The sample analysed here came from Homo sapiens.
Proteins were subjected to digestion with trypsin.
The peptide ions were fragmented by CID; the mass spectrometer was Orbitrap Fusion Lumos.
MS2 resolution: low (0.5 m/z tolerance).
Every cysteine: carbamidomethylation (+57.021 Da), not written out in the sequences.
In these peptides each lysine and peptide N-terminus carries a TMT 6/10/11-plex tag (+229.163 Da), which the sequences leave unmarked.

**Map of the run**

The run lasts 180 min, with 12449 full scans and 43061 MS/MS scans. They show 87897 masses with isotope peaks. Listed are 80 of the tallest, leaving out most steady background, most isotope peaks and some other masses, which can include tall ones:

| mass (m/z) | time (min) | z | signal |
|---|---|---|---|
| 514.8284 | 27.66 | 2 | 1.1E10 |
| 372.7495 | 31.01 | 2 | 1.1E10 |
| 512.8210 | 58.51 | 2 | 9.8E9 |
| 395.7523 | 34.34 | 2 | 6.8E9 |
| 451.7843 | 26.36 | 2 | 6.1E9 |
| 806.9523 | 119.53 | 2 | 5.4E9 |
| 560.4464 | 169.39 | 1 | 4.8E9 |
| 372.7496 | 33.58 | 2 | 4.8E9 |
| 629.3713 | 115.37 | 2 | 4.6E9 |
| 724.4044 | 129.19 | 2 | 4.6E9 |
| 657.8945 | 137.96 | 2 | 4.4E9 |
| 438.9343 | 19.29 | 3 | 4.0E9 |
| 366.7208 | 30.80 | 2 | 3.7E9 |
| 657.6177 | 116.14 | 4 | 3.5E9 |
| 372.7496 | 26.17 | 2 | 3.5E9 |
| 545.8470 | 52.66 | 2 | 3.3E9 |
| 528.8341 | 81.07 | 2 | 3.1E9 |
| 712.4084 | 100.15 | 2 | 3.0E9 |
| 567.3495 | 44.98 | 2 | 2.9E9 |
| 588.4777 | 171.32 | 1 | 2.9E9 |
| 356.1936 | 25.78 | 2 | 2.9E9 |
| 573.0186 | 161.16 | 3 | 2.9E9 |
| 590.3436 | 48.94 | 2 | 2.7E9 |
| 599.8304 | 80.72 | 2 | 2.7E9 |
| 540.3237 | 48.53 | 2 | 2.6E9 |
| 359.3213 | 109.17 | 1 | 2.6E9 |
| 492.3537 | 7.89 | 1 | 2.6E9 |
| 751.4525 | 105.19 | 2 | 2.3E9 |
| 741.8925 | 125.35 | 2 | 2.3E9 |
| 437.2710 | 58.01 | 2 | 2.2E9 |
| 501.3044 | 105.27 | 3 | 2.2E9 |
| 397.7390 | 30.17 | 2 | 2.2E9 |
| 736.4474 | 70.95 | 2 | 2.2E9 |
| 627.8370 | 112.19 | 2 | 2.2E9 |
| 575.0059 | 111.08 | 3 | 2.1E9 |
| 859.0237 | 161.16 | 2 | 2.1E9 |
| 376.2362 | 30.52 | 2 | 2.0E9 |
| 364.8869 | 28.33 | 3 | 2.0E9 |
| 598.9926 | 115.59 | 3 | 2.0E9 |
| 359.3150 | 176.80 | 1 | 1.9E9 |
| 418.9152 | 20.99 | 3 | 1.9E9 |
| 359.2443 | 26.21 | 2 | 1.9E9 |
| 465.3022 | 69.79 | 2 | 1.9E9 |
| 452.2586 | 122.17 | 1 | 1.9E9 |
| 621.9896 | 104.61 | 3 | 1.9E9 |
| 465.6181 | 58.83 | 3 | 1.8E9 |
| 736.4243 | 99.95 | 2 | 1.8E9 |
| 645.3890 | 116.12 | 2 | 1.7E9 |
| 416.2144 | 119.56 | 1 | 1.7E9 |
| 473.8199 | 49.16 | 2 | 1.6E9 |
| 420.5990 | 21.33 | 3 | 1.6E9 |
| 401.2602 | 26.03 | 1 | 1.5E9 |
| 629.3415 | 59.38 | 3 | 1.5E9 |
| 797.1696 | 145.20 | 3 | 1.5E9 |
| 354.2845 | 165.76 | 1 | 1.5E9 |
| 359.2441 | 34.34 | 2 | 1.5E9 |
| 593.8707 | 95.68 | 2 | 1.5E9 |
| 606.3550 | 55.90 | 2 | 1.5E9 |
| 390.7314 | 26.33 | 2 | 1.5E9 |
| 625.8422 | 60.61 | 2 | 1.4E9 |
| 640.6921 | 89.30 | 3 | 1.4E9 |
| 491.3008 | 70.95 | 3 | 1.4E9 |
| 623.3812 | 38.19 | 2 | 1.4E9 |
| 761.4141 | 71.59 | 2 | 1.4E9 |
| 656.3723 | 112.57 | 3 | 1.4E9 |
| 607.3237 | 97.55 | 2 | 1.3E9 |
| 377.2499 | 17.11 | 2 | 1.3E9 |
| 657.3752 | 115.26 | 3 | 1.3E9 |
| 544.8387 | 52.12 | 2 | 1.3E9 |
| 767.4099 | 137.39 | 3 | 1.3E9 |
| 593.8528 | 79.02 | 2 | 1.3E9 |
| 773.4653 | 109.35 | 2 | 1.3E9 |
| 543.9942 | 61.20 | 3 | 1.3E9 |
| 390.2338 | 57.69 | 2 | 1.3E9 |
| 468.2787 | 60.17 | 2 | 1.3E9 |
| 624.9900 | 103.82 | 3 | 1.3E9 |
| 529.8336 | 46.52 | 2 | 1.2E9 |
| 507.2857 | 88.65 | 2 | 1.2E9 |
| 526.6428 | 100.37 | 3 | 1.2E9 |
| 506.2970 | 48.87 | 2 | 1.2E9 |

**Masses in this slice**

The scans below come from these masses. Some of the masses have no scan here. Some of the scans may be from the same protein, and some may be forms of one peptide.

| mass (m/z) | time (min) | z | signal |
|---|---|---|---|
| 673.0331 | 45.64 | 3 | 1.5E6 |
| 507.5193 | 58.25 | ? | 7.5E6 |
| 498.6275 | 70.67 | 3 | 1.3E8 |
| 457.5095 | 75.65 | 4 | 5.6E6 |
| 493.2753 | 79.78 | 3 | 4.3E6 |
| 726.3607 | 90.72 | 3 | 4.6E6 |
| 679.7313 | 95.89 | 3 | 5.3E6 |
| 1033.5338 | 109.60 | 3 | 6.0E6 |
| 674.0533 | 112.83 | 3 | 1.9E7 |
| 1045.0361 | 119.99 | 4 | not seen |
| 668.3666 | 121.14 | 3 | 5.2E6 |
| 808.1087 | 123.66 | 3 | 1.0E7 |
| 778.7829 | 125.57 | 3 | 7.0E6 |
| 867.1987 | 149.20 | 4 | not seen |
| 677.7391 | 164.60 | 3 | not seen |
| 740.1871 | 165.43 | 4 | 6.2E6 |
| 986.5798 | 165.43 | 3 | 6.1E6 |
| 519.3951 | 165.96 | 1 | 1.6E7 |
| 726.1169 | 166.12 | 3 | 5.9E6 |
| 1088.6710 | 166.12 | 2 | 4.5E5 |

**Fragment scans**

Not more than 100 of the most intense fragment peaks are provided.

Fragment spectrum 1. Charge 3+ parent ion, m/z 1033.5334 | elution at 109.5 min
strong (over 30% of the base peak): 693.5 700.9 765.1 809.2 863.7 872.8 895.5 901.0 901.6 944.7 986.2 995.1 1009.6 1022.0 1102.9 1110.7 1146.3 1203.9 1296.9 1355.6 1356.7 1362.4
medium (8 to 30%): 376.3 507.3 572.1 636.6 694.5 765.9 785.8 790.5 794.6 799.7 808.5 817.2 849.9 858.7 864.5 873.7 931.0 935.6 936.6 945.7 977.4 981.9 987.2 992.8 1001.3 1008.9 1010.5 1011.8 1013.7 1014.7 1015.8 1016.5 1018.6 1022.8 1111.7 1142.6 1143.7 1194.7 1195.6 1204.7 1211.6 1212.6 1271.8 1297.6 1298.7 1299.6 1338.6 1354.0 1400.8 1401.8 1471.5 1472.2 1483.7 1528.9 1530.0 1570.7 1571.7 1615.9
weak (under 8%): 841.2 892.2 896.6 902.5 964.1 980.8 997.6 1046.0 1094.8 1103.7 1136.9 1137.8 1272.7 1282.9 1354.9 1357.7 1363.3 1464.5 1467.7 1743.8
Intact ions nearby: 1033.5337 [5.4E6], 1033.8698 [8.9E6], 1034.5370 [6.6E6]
ID: KIAELEEEQSQGSTTNSDWMK, 0.99
Peak identities: 376.3 is y1; 507.3 is y2; 572.1 is b6++; 636.6 is b7++; 693.5 is y3; 694.5 is y3 isotope; 700.9 is b8++; 765.1 is b9++; 785.8 is y12++; 790.5 is y4-H2O; 799.7 is b10-H2O++; 808.5 is y4; 841.2 is y13-H2O++; 849.9 is y13++; 863.7 is b11-H2O++; 872.8 is b11++; 892.2 is b12-H2O++; 895.5 is y5; 896.6 is y5 isotope; 901.0 is b12++; 935.6 is b13-H2O++; 944.7 is b13++; 986.2 is b14-H2O++; 995.1 is b14++; 1009.6 is y6; 1010.5 is y6 isotope; 1013.7 is b5; 1046.0 is b15++; 1102.9 is b16++; 1110.7 is y7; 1111.7 is y7 isotope; 1146.3 is b17++; 1194.7 is y8-NH3 or b18-H2O++; 1203.9 is b18++; 1211.6 is y8; 1212.6 is y8 isotope; 1271.8 is b7; 1272.7 is b7 isotope; 1296.9 is b19++; 1298.7 is y9; 1299.6 is y9 isotope; 1355.6 is y10; 1356.7 is y10 isotope; 1362.4 is b20++; 1400.8 is b8; 1401.8 is b8 isotope; 1483.7 is y11; 1528.9 is b9; 1530.0 is b9 isotope; 1570.7 is y12; 1571.7 is y12 isotope; 1615.9 is b10

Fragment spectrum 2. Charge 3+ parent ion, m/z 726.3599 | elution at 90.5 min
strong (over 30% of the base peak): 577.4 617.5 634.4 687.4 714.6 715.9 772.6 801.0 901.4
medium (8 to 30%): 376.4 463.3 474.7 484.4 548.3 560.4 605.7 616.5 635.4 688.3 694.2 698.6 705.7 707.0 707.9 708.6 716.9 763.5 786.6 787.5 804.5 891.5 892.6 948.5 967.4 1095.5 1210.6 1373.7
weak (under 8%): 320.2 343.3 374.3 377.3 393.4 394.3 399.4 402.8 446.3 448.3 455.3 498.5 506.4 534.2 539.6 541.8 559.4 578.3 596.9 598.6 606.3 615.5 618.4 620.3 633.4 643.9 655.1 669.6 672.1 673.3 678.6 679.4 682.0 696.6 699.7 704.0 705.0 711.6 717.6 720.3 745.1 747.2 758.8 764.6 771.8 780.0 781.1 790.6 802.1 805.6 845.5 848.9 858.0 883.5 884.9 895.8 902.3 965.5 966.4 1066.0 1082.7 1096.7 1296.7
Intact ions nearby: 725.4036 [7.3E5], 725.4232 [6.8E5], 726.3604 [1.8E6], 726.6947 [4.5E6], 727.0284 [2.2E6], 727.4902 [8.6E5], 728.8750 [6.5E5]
ID: GASCSAQGFDYGLGNSK, 0.99
Peak identities: 376.4 is y1; 377.3 is y1 isotope; 463.3 is y2; 474.7 is b8++; 484.4 is y7++; 541.8 is y8++; 548.3 is b9++; 559.4 is y3-H2O; 560.4 is y3-NH3; 577.4 is y3; 578.3 is y3 isotope; 605.7 is b10++; 615.5 is y9++; 616.5 is y4-H2O; 634.4 is y4; 635.4 is y4 isotope; 643.9 is y10++; 687.4 is b11++; 707.0 is b12-H2O++; 715.9 is b12++; 763.5 is b6 or b13-H2O++; 772.6 is b13++; 786.6 is y6-H2O; 801.0 is b14++; 804.5 is y6; 805.6 is y6 isotope; 891.5 is b7; 892.6 is b7 isotope; 901.4 is b16++; 948.5 is b8; 1082.7 is y8; 1095.5 is b9; 1210.6 is b10; 1373.7 is b11

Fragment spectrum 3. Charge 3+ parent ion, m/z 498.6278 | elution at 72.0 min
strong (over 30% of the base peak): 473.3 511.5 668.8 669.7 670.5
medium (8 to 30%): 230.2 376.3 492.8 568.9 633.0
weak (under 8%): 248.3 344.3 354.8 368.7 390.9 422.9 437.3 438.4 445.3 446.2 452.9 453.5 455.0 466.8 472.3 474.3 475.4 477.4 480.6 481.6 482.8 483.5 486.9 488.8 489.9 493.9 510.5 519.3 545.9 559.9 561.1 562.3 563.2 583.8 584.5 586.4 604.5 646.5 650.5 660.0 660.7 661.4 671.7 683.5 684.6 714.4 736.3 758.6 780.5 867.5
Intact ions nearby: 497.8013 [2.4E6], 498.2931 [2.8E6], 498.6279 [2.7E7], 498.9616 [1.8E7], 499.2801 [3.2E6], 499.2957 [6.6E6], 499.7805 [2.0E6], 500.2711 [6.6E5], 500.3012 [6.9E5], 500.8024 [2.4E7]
ID: none found

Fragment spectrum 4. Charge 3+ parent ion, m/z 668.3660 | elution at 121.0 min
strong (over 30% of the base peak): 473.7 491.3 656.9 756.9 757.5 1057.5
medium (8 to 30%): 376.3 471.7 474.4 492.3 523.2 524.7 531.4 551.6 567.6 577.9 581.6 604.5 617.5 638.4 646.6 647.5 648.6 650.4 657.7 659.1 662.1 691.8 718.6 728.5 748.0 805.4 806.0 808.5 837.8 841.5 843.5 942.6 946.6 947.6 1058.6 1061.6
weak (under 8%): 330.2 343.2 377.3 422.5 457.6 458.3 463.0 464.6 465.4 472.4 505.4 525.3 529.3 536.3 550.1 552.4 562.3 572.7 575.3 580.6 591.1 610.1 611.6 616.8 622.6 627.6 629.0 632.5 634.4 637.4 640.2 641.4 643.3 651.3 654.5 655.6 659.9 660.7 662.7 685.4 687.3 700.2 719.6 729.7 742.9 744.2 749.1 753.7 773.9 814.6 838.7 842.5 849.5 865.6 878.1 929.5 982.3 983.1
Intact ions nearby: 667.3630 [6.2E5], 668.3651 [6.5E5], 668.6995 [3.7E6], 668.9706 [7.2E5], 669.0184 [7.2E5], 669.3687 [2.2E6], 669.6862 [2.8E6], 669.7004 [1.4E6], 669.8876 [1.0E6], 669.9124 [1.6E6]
ID: VGASLADVDPMNIDK, 0.99
Peak identities: 376.3 is y1; 377.3 is y1 isotope; 473.7 is y6++; 491.3 is y2; 492.3 is y2 isotope; 531.4 is y7++; 577.9 is b10++; 604.5 is y3; 638.4 is y9++; 718.6 is y4; 719.6 is y4 isotope; 728.5 is b6; 748.0 is b13-H2O++; 756.9 is b13++; 773.9 is y12++; 843.5 is b7; 849.5 is y5; 942.6 is b8; 946.6 is y6; 947.6 is y6 isotope; 1057.5 is b9; 1058.6 is b9 isotope; 1061.6 is y7

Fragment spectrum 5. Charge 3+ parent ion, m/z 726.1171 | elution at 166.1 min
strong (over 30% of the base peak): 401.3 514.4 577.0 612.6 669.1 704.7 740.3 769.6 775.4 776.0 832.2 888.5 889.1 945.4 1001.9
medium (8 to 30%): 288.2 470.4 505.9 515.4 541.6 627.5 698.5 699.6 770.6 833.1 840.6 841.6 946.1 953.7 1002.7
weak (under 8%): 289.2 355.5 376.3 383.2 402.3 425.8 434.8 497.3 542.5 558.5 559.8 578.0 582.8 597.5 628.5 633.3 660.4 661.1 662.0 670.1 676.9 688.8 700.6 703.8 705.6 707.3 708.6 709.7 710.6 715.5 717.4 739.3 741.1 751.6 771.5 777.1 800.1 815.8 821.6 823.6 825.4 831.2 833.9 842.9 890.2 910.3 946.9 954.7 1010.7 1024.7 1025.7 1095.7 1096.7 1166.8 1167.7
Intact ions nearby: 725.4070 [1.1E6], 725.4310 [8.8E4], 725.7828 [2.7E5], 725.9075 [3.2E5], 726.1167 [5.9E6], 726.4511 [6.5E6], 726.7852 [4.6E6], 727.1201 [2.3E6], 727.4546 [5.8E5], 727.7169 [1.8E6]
ID: AGPAALSAAAAAALAAALLLLR, 0.90
Peak identities: 288.2 is y2; 401.3 is y3; 402.3 is y3 isotope; 470.4 is b9++; 505.9 is b10++; 514.4 is y4; 515.4 is y4 isotope; 541.6 is b11++; 577.0 is b12++; 612.6 is b13++; 627.5 is y5; 628.5 is y5 isotope; 669.1 is b14++; 698.5 is y6; 699.6 is y6 isotope; 704.7 is b15++; 710.6 is b6; 740.3 is b16++; 751.6 is y7-H2O; 769.6 is y7; 770.6 is y7 isotope; 775.4 is b17++; 832.2 is b18++; 840.6 is y8; 841.6 is y8 isotope; 888.5 is b19++; 945.4 is b20++; 953.7 is y9; 954.7 is y9 isotope; 1001.9 is b21++; 1024.7 is y10; 1095.7 is y11; 1096.7 is y11 isotope; 1166.8 is y12; 1167.7 is y12 isotope

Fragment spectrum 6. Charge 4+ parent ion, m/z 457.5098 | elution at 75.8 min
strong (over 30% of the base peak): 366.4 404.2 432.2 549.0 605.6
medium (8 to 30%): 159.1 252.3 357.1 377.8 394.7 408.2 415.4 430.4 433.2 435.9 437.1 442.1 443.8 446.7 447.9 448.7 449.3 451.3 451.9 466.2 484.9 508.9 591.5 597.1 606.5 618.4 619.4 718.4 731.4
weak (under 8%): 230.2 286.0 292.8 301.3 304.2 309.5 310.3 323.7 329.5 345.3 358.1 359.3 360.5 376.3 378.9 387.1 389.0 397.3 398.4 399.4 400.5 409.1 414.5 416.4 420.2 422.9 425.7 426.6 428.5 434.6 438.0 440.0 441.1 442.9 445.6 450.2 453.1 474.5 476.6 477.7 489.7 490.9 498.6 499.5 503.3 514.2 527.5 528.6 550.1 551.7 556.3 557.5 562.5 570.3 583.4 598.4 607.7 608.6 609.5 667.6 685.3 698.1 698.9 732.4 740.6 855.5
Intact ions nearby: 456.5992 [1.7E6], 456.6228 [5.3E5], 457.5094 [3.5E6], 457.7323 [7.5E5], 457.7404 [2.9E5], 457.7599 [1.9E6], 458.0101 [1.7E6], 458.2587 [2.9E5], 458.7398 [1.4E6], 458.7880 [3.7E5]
ID: RRPDTLQLWQER, 0.98
Peak identities: 159.1 is immonium W; 304.2 is y2; 366.4 is b7+++ or y5++; 377.8 is b4++; 404.2 is b8+++; 430.4 is y6++; 432.2 is y3; 433.2 is y3 isotope; 466.2 is b9+++; 484.9 is b6++; 508.9 is b10+++; 549.0 is b7++; 605.6 is b8++; 618.4 is y4; 619.4 is y4 isotope; 731.4 is y5; 732.4 is y5 isotope; 855.5 is b5

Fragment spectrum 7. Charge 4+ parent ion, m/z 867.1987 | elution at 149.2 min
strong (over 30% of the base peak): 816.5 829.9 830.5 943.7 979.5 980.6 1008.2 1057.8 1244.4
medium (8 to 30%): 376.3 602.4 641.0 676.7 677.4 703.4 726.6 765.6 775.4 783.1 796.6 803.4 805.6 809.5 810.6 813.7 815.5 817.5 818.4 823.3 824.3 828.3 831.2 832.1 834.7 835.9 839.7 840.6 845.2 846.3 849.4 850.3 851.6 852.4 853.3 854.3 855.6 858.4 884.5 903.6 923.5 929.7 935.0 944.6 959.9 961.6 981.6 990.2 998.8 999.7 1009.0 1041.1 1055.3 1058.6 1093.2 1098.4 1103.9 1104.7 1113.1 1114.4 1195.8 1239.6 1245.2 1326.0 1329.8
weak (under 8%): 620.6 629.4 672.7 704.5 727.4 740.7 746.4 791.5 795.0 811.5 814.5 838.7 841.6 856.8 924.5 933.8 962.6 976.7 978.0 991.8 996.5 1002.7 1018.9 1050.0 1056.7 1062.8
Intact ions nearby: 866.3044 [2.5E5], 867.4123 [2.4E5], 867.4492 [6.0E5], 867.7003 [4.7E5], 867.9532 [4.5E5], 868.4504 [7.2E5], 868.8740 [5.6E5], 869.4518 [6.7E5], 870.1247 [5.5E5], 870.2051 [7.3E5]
ID: MVNELYPYIVEFEEEAKNPGLETHR, 0.99
Peak identities: 703.4 is b4; 704.5 is b4 isotope; 805.6 is y12++; 809.5 is y7; 810.6 is y7 isotope; 816.5 is b5; 817.5 is b5 isotope; 829.9 is y19+++; 923.5 is y8; 924.5 is y8 isotope; 943.7 is y14++; 961.6 is b6-H2O; 979.5 is b6; 980.6 is b6 isotope; 1008.2 is y15++; 1057.8 is y16++; 1114.4 is y17++; 1195.8 is y18++; 1239.6 is b8; 1244.4 is y19++; 1326.0 is y20++

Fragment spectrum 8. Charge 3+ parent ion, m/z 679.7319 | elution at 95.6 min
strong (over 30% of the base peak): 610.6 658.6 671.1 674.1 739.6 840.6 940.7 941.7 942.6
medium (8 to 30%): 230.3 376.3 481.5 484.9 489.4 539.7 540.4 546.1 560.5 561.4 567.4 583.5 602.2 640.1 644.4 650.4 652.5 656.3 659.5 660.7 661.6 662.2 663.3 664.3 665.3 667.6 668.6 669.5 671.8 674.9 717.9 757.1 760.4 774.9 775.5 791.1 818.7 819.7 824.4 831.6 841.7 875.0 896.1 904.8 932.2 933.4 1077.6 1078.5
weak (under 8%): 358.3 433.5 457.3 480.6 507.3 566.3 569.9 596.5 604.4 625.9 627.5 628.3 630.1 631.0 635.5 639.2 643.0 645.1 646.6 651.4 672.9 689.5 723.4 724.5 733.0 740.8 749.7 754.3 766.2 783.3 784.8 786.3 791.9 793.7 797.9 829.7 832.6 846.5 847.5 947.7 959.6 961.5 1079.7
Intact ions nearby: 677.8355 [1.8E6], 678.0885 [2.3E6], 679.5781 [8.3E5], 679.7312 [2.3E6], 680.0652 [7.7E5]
ID: QVFKEEEEAIK, 0.99
Peak identities: 376.3 is y1; 457.3 is b2; 481.5 is b4++; 489.4 is y2; 546.1 is b5++; 560.5 is y3; 604.4 is b3; 610.6 is b6++; 674.9 is b7++; 689.5 is y4; 717.9 is y8++; 739.6 is b8++; 774.9 is b9++; 791.1 is y9++; 818.7 is y5; 831.6 is b10++ or y10-H2O++; 840.6 is y10++; 947.7 is y6; 961.5 is b4

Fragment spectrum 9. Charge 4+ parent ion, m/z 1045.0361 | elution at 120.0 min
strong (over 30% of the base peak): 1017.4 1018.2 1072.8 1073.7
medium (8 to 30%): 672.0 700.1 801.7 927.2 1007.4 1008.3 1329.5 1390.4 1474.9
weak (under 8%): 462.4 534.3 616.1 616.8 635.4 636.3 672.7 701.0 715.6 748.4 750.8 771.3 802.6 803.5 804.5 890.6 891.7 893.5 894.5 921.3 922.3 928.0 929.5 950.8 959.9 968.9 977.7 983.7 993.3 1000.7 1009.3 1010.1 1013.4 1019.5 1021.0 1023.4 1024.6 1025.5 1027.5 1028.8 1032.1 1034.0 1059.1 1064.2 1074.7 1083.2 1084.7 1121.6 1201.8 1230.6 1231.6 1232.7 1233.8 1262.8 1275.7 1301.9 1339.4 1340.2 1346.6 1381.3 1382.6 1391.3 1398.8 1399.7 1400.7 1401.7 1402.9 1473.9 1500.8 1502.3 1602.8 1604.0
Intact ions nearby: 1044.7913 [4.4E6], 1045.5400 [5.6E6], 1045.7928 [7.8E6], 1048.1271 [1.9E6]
ID: GTAAENKENLDPSNLMPPPN[Deamidated]QTPAPDQPFALSTVR, 0.20; else GTAAENKEN[Deamidated]LDPSNLMPPPNQTPAPDQPFALSTVR, 0.20; else GTAAEN[Deamidated]KENLDPSNLMPPPNQTPAPDQPFALSTVR, 0.15; else GTAAENKENLDPSN[Deamidated]LMPPPNQTPAPDQPFALSTVR, 0.15
The fragments leave the site open.
Peak identities (top candidate): 616.1 is y11++; 700.1 is y13++; 801.7 is b11++; 890.6 is y8; 891.7 is y8 isotope; 893.5 is b13++; 950.8 is b14++; 1000.7 is y9-H2O; 1007.4 is b15++; 1008.3 is y19-H2O++; 1017.4 is y19++; 1072.8 is b16++; 1230.6 is y11; 1390.4 is b22++; 1398.8 is y13; 1399.7 is y13 isotope

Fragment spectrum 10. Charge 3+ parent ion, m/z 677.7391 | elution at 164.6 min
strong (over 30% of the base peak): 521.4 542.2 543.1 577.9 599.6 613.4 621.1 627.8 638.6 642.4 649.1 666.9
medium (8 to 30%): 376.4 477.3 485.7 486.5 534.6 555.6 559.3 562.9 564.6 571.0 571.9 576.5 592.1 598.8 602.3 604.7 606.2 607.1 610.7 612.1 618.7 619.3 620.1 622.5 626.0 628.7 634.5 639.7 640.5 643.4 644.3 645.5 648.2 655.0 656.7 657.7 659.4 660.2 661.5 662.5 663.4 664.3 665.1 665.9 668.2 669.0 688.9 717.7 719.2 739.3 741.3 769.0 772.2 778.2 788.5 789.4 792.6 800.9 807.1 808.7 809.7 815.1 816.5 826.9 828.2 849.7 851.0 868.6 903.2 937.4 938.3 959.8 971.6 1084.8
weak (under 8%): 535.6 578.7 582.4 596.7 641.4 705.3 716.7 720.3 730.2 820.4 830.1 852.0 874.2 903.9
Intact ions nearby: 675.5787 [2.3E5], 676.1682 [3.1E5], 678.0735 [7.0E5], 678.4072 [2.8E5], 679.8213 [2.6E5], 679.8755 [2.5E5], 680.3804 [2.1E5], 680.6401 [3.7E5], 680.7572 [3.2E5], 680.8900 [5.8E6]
ID: unassigned

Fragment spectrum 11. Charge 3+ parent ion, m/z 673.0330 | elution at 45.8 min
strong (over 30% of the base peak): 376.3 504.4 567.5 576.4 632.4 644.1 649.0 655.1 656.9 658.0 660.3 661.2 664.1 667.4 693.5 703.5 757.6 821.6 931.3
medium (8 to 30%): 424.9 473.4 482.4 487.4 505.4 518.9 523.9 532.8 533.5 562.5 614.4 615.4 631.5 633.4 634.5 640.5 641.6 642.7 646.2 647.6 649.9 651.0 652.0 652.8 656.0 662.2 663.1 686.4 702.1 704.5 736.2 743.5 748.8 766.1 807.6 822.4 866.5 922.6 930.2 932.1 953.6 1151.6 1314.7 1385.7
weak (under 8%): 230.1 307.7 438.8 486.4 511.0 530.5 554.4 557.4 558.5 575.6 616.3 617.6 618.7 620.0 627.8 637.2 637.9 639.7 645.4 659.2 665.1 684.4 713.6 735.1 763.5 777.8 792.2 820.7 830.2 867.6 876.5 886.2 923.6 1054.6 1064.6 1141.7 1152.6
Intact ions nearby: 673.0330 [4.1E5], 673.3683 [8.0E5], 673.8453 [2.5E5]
ID: RAAGQYSTSYAQQK, 0.99
Peak identities: 376.3 is y1; 438.8 is b6++; 473.4 is b7-H2O++; 482.4 is b7++; 486.4 is y2-H2O; 487.4 is y2-NH3; 504.4 is y2; 505.4 is y2 isotope; 518.9 is y7-H2O++; 523.9 is b8-H2O++; 532.8 is b8++; 557.4 is a4; 562.5 is y8-H2O++; 567.5 is b9-H2O++ or b4-H2O; 576.4 is b9++; 614.4 is y3-H2O; 615.4 is y3-NH3; 616.3 is y3-NH3 isotope; 632.4 is y3; 633.4 is y3 isotope; 649.0 is b10-H2O++; 658.0 is b10++; 667.4 is prec-H2O+++; 684.4 is b11-H2O++; 686.4 is y4-NH3; 693.5 is b11++; 703.5 is y4; 704.5 is y4 isotope; 757.6 is b12++; 807.6 is y13-H2O++; 821.6 is b13++; 866.5 is y5; 867.6 is y5 isotope; 876.5 is b6; 953.6 is y6; 1054.6 is y7; 1064.6 is b8; 1141.7 is y8; 1151.6 is b9; 1152.6 is b9 isotope; 1314.7 is b10; 1385.7 is b11

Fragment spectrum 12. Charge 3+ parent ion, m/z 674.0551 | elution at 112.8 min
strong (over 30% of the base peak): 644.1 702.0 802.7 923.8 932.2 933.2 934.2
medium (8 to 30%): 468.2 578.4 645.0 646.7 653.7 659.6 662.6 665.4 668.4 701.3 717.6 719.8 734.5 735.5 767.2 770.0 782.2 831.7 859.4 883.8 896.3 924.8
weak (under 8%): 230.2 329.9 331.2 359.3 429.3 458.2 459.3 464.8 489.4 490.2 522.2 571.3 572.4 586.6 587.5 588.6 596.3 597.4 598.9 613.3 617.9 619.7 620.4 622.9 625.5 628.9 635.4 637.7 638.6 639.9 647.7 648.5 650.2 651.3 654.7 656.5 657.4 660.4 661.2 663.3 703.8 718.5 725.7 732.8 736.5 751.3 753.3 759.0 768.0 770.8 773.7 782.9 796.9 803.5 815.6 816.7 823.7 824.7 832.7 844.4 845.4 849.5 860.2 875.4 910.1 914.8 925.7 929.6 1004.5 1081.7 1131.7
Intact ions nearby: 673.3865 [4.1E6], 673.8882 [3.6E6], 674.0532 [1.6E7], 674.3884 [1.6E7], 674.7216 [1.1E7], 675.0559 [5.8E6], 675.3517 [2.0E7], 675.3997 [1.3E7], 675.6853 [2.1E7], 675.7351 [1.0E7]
ID: EVINKEDFVALER, 0.99
Peak identities: 331.2 is a1; 359.3 is b1; 458.2 is b2; 571.3 is b3; 644.1 is b7++; 659.6 is y9-H2O++; 717.6 is b8++; 734.5 is y6; 735.5 is y6 isotope; 767.2 is b9++; 782.2 is y11++; 802.7 is b10++; 831.7 is y12++; 849.5 is y7; 859.4 is b11++; 923.8 is b12++

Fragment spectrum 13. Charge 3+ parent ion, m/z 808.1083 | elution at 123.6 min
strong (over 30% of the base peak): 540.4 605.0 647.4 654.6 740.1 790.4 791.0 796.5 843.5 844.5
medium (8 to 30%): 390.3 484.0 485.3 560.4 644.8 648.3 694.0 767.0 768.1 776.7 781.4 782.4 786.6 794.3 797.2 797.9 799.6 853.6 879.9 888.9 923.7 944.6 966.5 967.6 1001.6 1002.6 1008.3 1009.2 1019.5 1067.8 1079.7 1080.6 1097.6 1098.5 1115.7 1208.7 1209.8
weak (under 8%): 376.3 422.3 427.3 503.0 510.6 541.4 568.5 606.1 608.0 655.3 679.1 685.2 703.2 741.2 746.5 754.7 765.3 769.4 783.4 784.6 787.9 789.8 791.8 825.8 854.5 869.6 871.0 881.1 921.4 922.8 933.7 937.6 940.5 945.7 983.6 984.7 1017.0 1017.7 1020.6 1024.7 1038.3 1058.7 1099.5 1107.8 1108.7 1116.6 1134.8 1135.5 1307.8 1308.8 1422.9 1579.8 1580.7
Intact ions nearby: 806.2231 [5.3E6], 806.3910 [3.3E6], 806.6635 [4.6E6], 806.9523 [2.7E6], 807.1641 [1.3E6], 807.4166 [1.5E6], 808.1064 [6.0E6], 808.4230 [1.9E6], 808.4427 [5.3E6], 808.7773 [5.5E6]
ID: APSPGDVLLEVNGTPVSGLTNR, 0.99
Peak identities: 390.3 is y3; 422.3 is y8++; 484.0 is b8++; 485.3 is b3; 540.4 is b9++; 560.4 is y5; 605.0 is b10++; 608.0 is y12++; 647.4 is y6; 648.3 is y6 isotope; 654.6 is b11++; 740.1 is b13++; 746.5 is y7; 776.7 is y15-H2O++; 790.4 is b14++; 843.5 is y8; 844.5 is y8 isotope; 853.6 is b7; 854.5 is b7 isotope; 888.9 is b16++; 944.6 is y9; 945.7 is y9 isotope; 966.5 is b8; 967.6 is b8 isotope; 983.6 is y10-H2O; 984.7 is y10-H2O isotope; 1001.6 is y10; 1002.6 is y10 isotope; 1008.3 is b19-H2O++; 1067.8 is b20++; 1079.7 is b9; 1097.6 is y11-H2O; 1115.7 is y11 or b21-H2O++; 1208.7 is b10; 1209.8 is b10 isotope; 1307.8 is b11; 1308.8 is b11 isotope; 1579.8 is b14; 1580.7 is b14 isotope

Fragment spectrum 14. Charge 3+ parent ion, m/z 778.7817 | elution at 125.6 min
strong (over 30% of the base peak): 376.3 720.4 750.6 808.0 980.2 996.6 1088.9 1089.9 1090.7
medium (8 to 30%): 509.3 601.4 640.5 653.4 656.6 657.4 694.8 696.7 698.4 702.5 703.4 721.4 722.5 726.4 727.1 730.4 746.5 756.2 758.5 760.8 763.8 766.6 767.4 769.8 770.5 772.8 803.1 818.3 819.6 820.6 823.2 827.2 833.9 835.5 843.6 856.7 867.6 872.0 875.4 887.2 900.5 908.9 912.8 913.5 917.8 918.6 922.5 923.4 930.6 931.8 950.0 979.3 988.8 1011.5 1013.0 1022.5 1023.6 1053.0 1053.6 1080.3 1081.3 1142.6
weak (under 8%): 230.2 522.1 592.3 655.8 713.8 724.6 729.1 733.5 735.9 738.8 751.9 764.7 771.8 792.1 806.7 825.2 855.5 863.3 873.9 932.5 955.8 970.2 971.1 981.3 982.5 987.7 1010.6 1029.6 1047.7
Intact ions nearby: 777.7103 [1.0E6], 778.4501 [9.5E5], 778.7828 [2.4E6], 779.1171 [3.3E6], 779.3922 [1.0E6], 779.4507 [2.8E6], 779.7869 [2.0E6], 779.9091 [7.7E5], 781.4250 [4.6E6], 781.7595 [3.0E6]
ID: LEEELSVLKDQTDK, 0.99
Peak identities: 376.3 is y1; 592.3 is y3; 601.4 is b3; 653.4 is y7++; 720.4 is y4; 721.4 is y4 isotope; 730.4 is b4; 746.5 is y9++; 750.6 is b9++; 803.1 is y10++; 808.0 is b10++; 835.5 is y5; 843.6 is b5; 867.6 is y11++; 872.0 is b11++; 922.5 is b12++; 930.6 is b6; 980.2 is b13++; 996.6 is y13++; 1029.6 is b7; 1142.6 is b8

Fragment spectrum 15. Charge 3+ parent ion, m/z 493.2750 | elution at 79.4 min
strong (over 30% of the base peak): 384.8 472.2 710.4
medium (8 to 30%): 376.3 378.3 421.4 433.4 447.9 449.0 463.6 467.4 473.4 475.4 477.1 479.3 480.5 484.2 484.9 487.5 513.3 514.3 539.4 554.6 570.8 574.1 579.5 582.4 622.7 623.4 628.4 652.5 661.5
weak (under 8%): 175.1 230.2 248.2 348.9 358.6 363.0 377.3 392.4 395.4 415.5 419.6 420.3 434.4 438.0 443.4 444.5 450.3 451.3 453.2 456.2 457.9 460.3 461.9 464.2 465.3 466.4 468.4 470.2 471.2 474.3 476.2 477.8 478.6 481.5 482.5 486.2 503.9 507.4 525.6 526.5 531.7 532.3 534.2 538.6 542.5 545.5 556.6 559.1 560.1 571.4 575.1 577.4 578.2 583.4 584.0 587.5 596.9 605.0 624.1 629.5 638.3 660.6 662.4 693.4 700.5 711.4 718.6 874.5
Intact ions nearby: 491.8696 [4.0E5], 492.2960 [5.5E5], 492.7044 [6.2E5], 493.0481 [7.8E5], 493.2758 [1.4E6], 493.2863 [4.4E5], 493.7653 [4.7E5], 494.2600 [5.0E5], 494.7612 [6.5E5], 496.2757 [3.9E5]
ID: RGLPDQMLYR, 0.95
Peak identities: 175.1 is y1; 384.8 is b5++; 443.4 is b2; 449.0 is b6++; 451.3 is y3; 487.5 is prec-H2O+++; 539.4 is b3-NH3; 570.8 is b8++; 582.4 is y4; 652.5 is b9++; 710.4 is y5; 711.4 is y5 isotope

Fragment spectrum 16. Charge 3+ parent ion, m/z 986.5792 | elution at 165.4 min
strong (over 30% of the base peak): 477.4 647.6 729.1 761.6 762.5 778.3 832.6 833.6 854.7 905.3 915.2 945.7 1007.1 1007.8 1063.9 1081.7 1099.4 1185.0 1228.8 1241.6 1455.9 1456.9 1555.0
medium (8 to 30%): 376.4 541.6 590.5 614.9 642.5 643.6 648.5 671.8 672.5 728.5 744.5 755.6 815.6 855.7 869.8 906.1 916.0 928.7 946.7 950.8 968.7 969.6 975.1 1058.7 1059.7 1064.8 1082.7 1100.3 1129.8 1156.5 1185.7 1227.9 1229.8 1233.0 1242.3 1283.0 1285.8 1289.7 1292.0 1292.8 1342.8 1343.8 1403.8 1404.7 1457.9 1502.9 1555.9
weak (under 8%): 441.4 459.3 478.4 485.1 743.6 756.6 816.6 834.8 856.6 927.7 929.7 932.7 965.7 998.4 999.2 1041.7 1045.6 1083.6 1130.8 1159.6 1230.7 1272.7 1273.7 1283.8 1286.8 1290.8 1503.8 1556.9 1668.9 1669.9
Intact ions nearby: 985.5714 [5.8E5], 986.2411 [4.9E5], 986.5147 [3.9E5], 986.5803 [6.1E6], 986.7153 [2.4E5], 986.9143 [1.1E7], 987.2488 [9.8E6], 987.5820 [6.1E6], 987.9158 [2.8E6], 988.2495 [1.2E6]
ID: VEAILVNIFGGIVNCAIIANGITK, 0.99
Peak identities: 376.4 is y1; 459.3 is y2-H2O; 477.4 is y2; 478.4 is y2 isotope; 541.6 is b8++; 590.5 is y3; 614.9 is b9++; 642.5 is b4; 647.6 is y4; 648.5 is y4 isotope; 728.5 is b12++; 744.5 is y5-NH3; 755.6 is b5; 756.6 is b5 isotope; 761.6 is y5; 762.5 is y5 isotope; 778.3 is b13++; 815.6 is y6-NH3; 816.6 is y6-NH3 isotope; 832.6 is y6; 833.6 is y6 isotope; 854.7 is b6; 855.7 is b6 isotope; 915.2 is b15++; 927.7 is y7-H2O; 928.7 is y7-NH3; 929.7 is y7-NH3 isotope; 945.7 is y7; 946.7 is y7 isotope; 950.8 is b16++; 968.7 is b7; 1007.1 is b17++; 1041.7 is y8-NH3; 1058.7 is y8; 1059.7 is y8 isotope; 1063.9 is b18++; 1081.7 is b8; 1082.7 is b8 isotope; 1099.4 is b19++; 1129.8 is y9; 1130.8 is y9 isotope; 1156.5 is b20++; 1185.0 is b21++; 1228.8 is b9; 1229.8 is b9 isotope; 1241.6 is b22++; 1272.7 is y10-NH3; 1273.7 is y10-NH3 isotope; 1285.8 is b10; 1286.8 is b10 isotope; 1289.7 is y10; 1290.8 is y10 isotope; 1292.0 is b23++; 1342.8 is b11; 1403.8 is y11; 1404.7 is y11 isotope; 1455.9 is b12; 1456.9 is b12 isotope; 1502.9 is y12; 1503.8 is y12 isotope; 1555.0 is b13; 1555.9 is b13 isotope

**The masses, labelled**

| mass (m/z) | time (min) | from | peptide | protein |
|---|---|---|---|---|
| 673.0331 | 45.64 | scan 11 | RAAGQYSTSYAQQK | OPA1 (or a close relative) |
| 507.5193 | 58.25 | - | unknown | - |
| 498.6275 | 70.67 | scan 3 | unknown | - |
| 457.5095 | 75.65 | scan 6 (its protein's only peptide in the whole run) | RRPDTLQLWQER | LRCH4 (rests on one peptide) |
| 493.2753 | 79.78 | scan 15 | RGLPDQMLYR | COX7A2L |
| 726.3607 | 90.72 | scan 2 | GASCSAQGFDYGLGNSK | MYCBP2 |
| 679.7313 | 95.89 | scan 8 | QVFKEEEEAIK | MYCBP2 |
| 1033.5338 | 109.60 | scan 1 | KIAELEEEQSQGSTTNSDWMK | MAP1B |
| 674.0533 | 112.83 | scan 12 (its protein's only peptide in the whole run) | EVINKEDFVALER | RNASEH1 (rests on one peptide) |
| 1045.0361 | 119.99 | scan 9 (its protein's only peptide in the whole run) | GTAAENKENLDPSNLMPPPN[Deamidated]QTPAPDQPFALSTVR (only a guess) | HCCS, if the peptide is right (rests on one peptide) |
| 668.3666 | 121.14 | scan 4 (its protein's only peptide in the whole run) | VGASLADVDPMNIDK | ATAD2B (rests on one peptide) |
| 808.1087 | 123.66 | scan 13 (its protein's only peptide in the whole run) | APSPGDVLLEVNGTPVSGLTNR | MAGI3 (rests on one peptide) |
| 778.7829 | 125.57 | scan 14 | LEEELSVLKDQTDK | GOLGA4 |
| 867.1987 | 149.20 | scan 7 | MVNELYPYIVEFEEEAKNPGLETHR | APTX |
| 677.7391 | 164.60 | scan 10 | unknown | - |
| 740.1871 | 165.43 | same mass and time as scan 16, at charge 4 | VEAILVNIFGGIVNCAIIANGITK | SUCLG2 |
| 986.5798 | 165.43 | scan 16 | VEAILVNIFGGIVNCAIIANGITK | SUCLG2 |
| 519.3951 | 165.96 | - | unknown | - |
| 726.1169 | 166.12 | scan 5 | AGPAALSAAAAAALAAALLLLR | HTATIP2 |
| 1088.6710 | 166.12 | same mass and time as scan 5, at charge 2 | AGPAALSAAAAAALAAALLLLR | HTATIP2 |

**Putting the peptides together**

- Scans 2 and 8: 2 peptides of E3 ubiquitin-protein ligase MYCBP2 (MYCBP2, O75592). These scans cover residues 2697-2713 and 4301-4311 of its 4678 residues.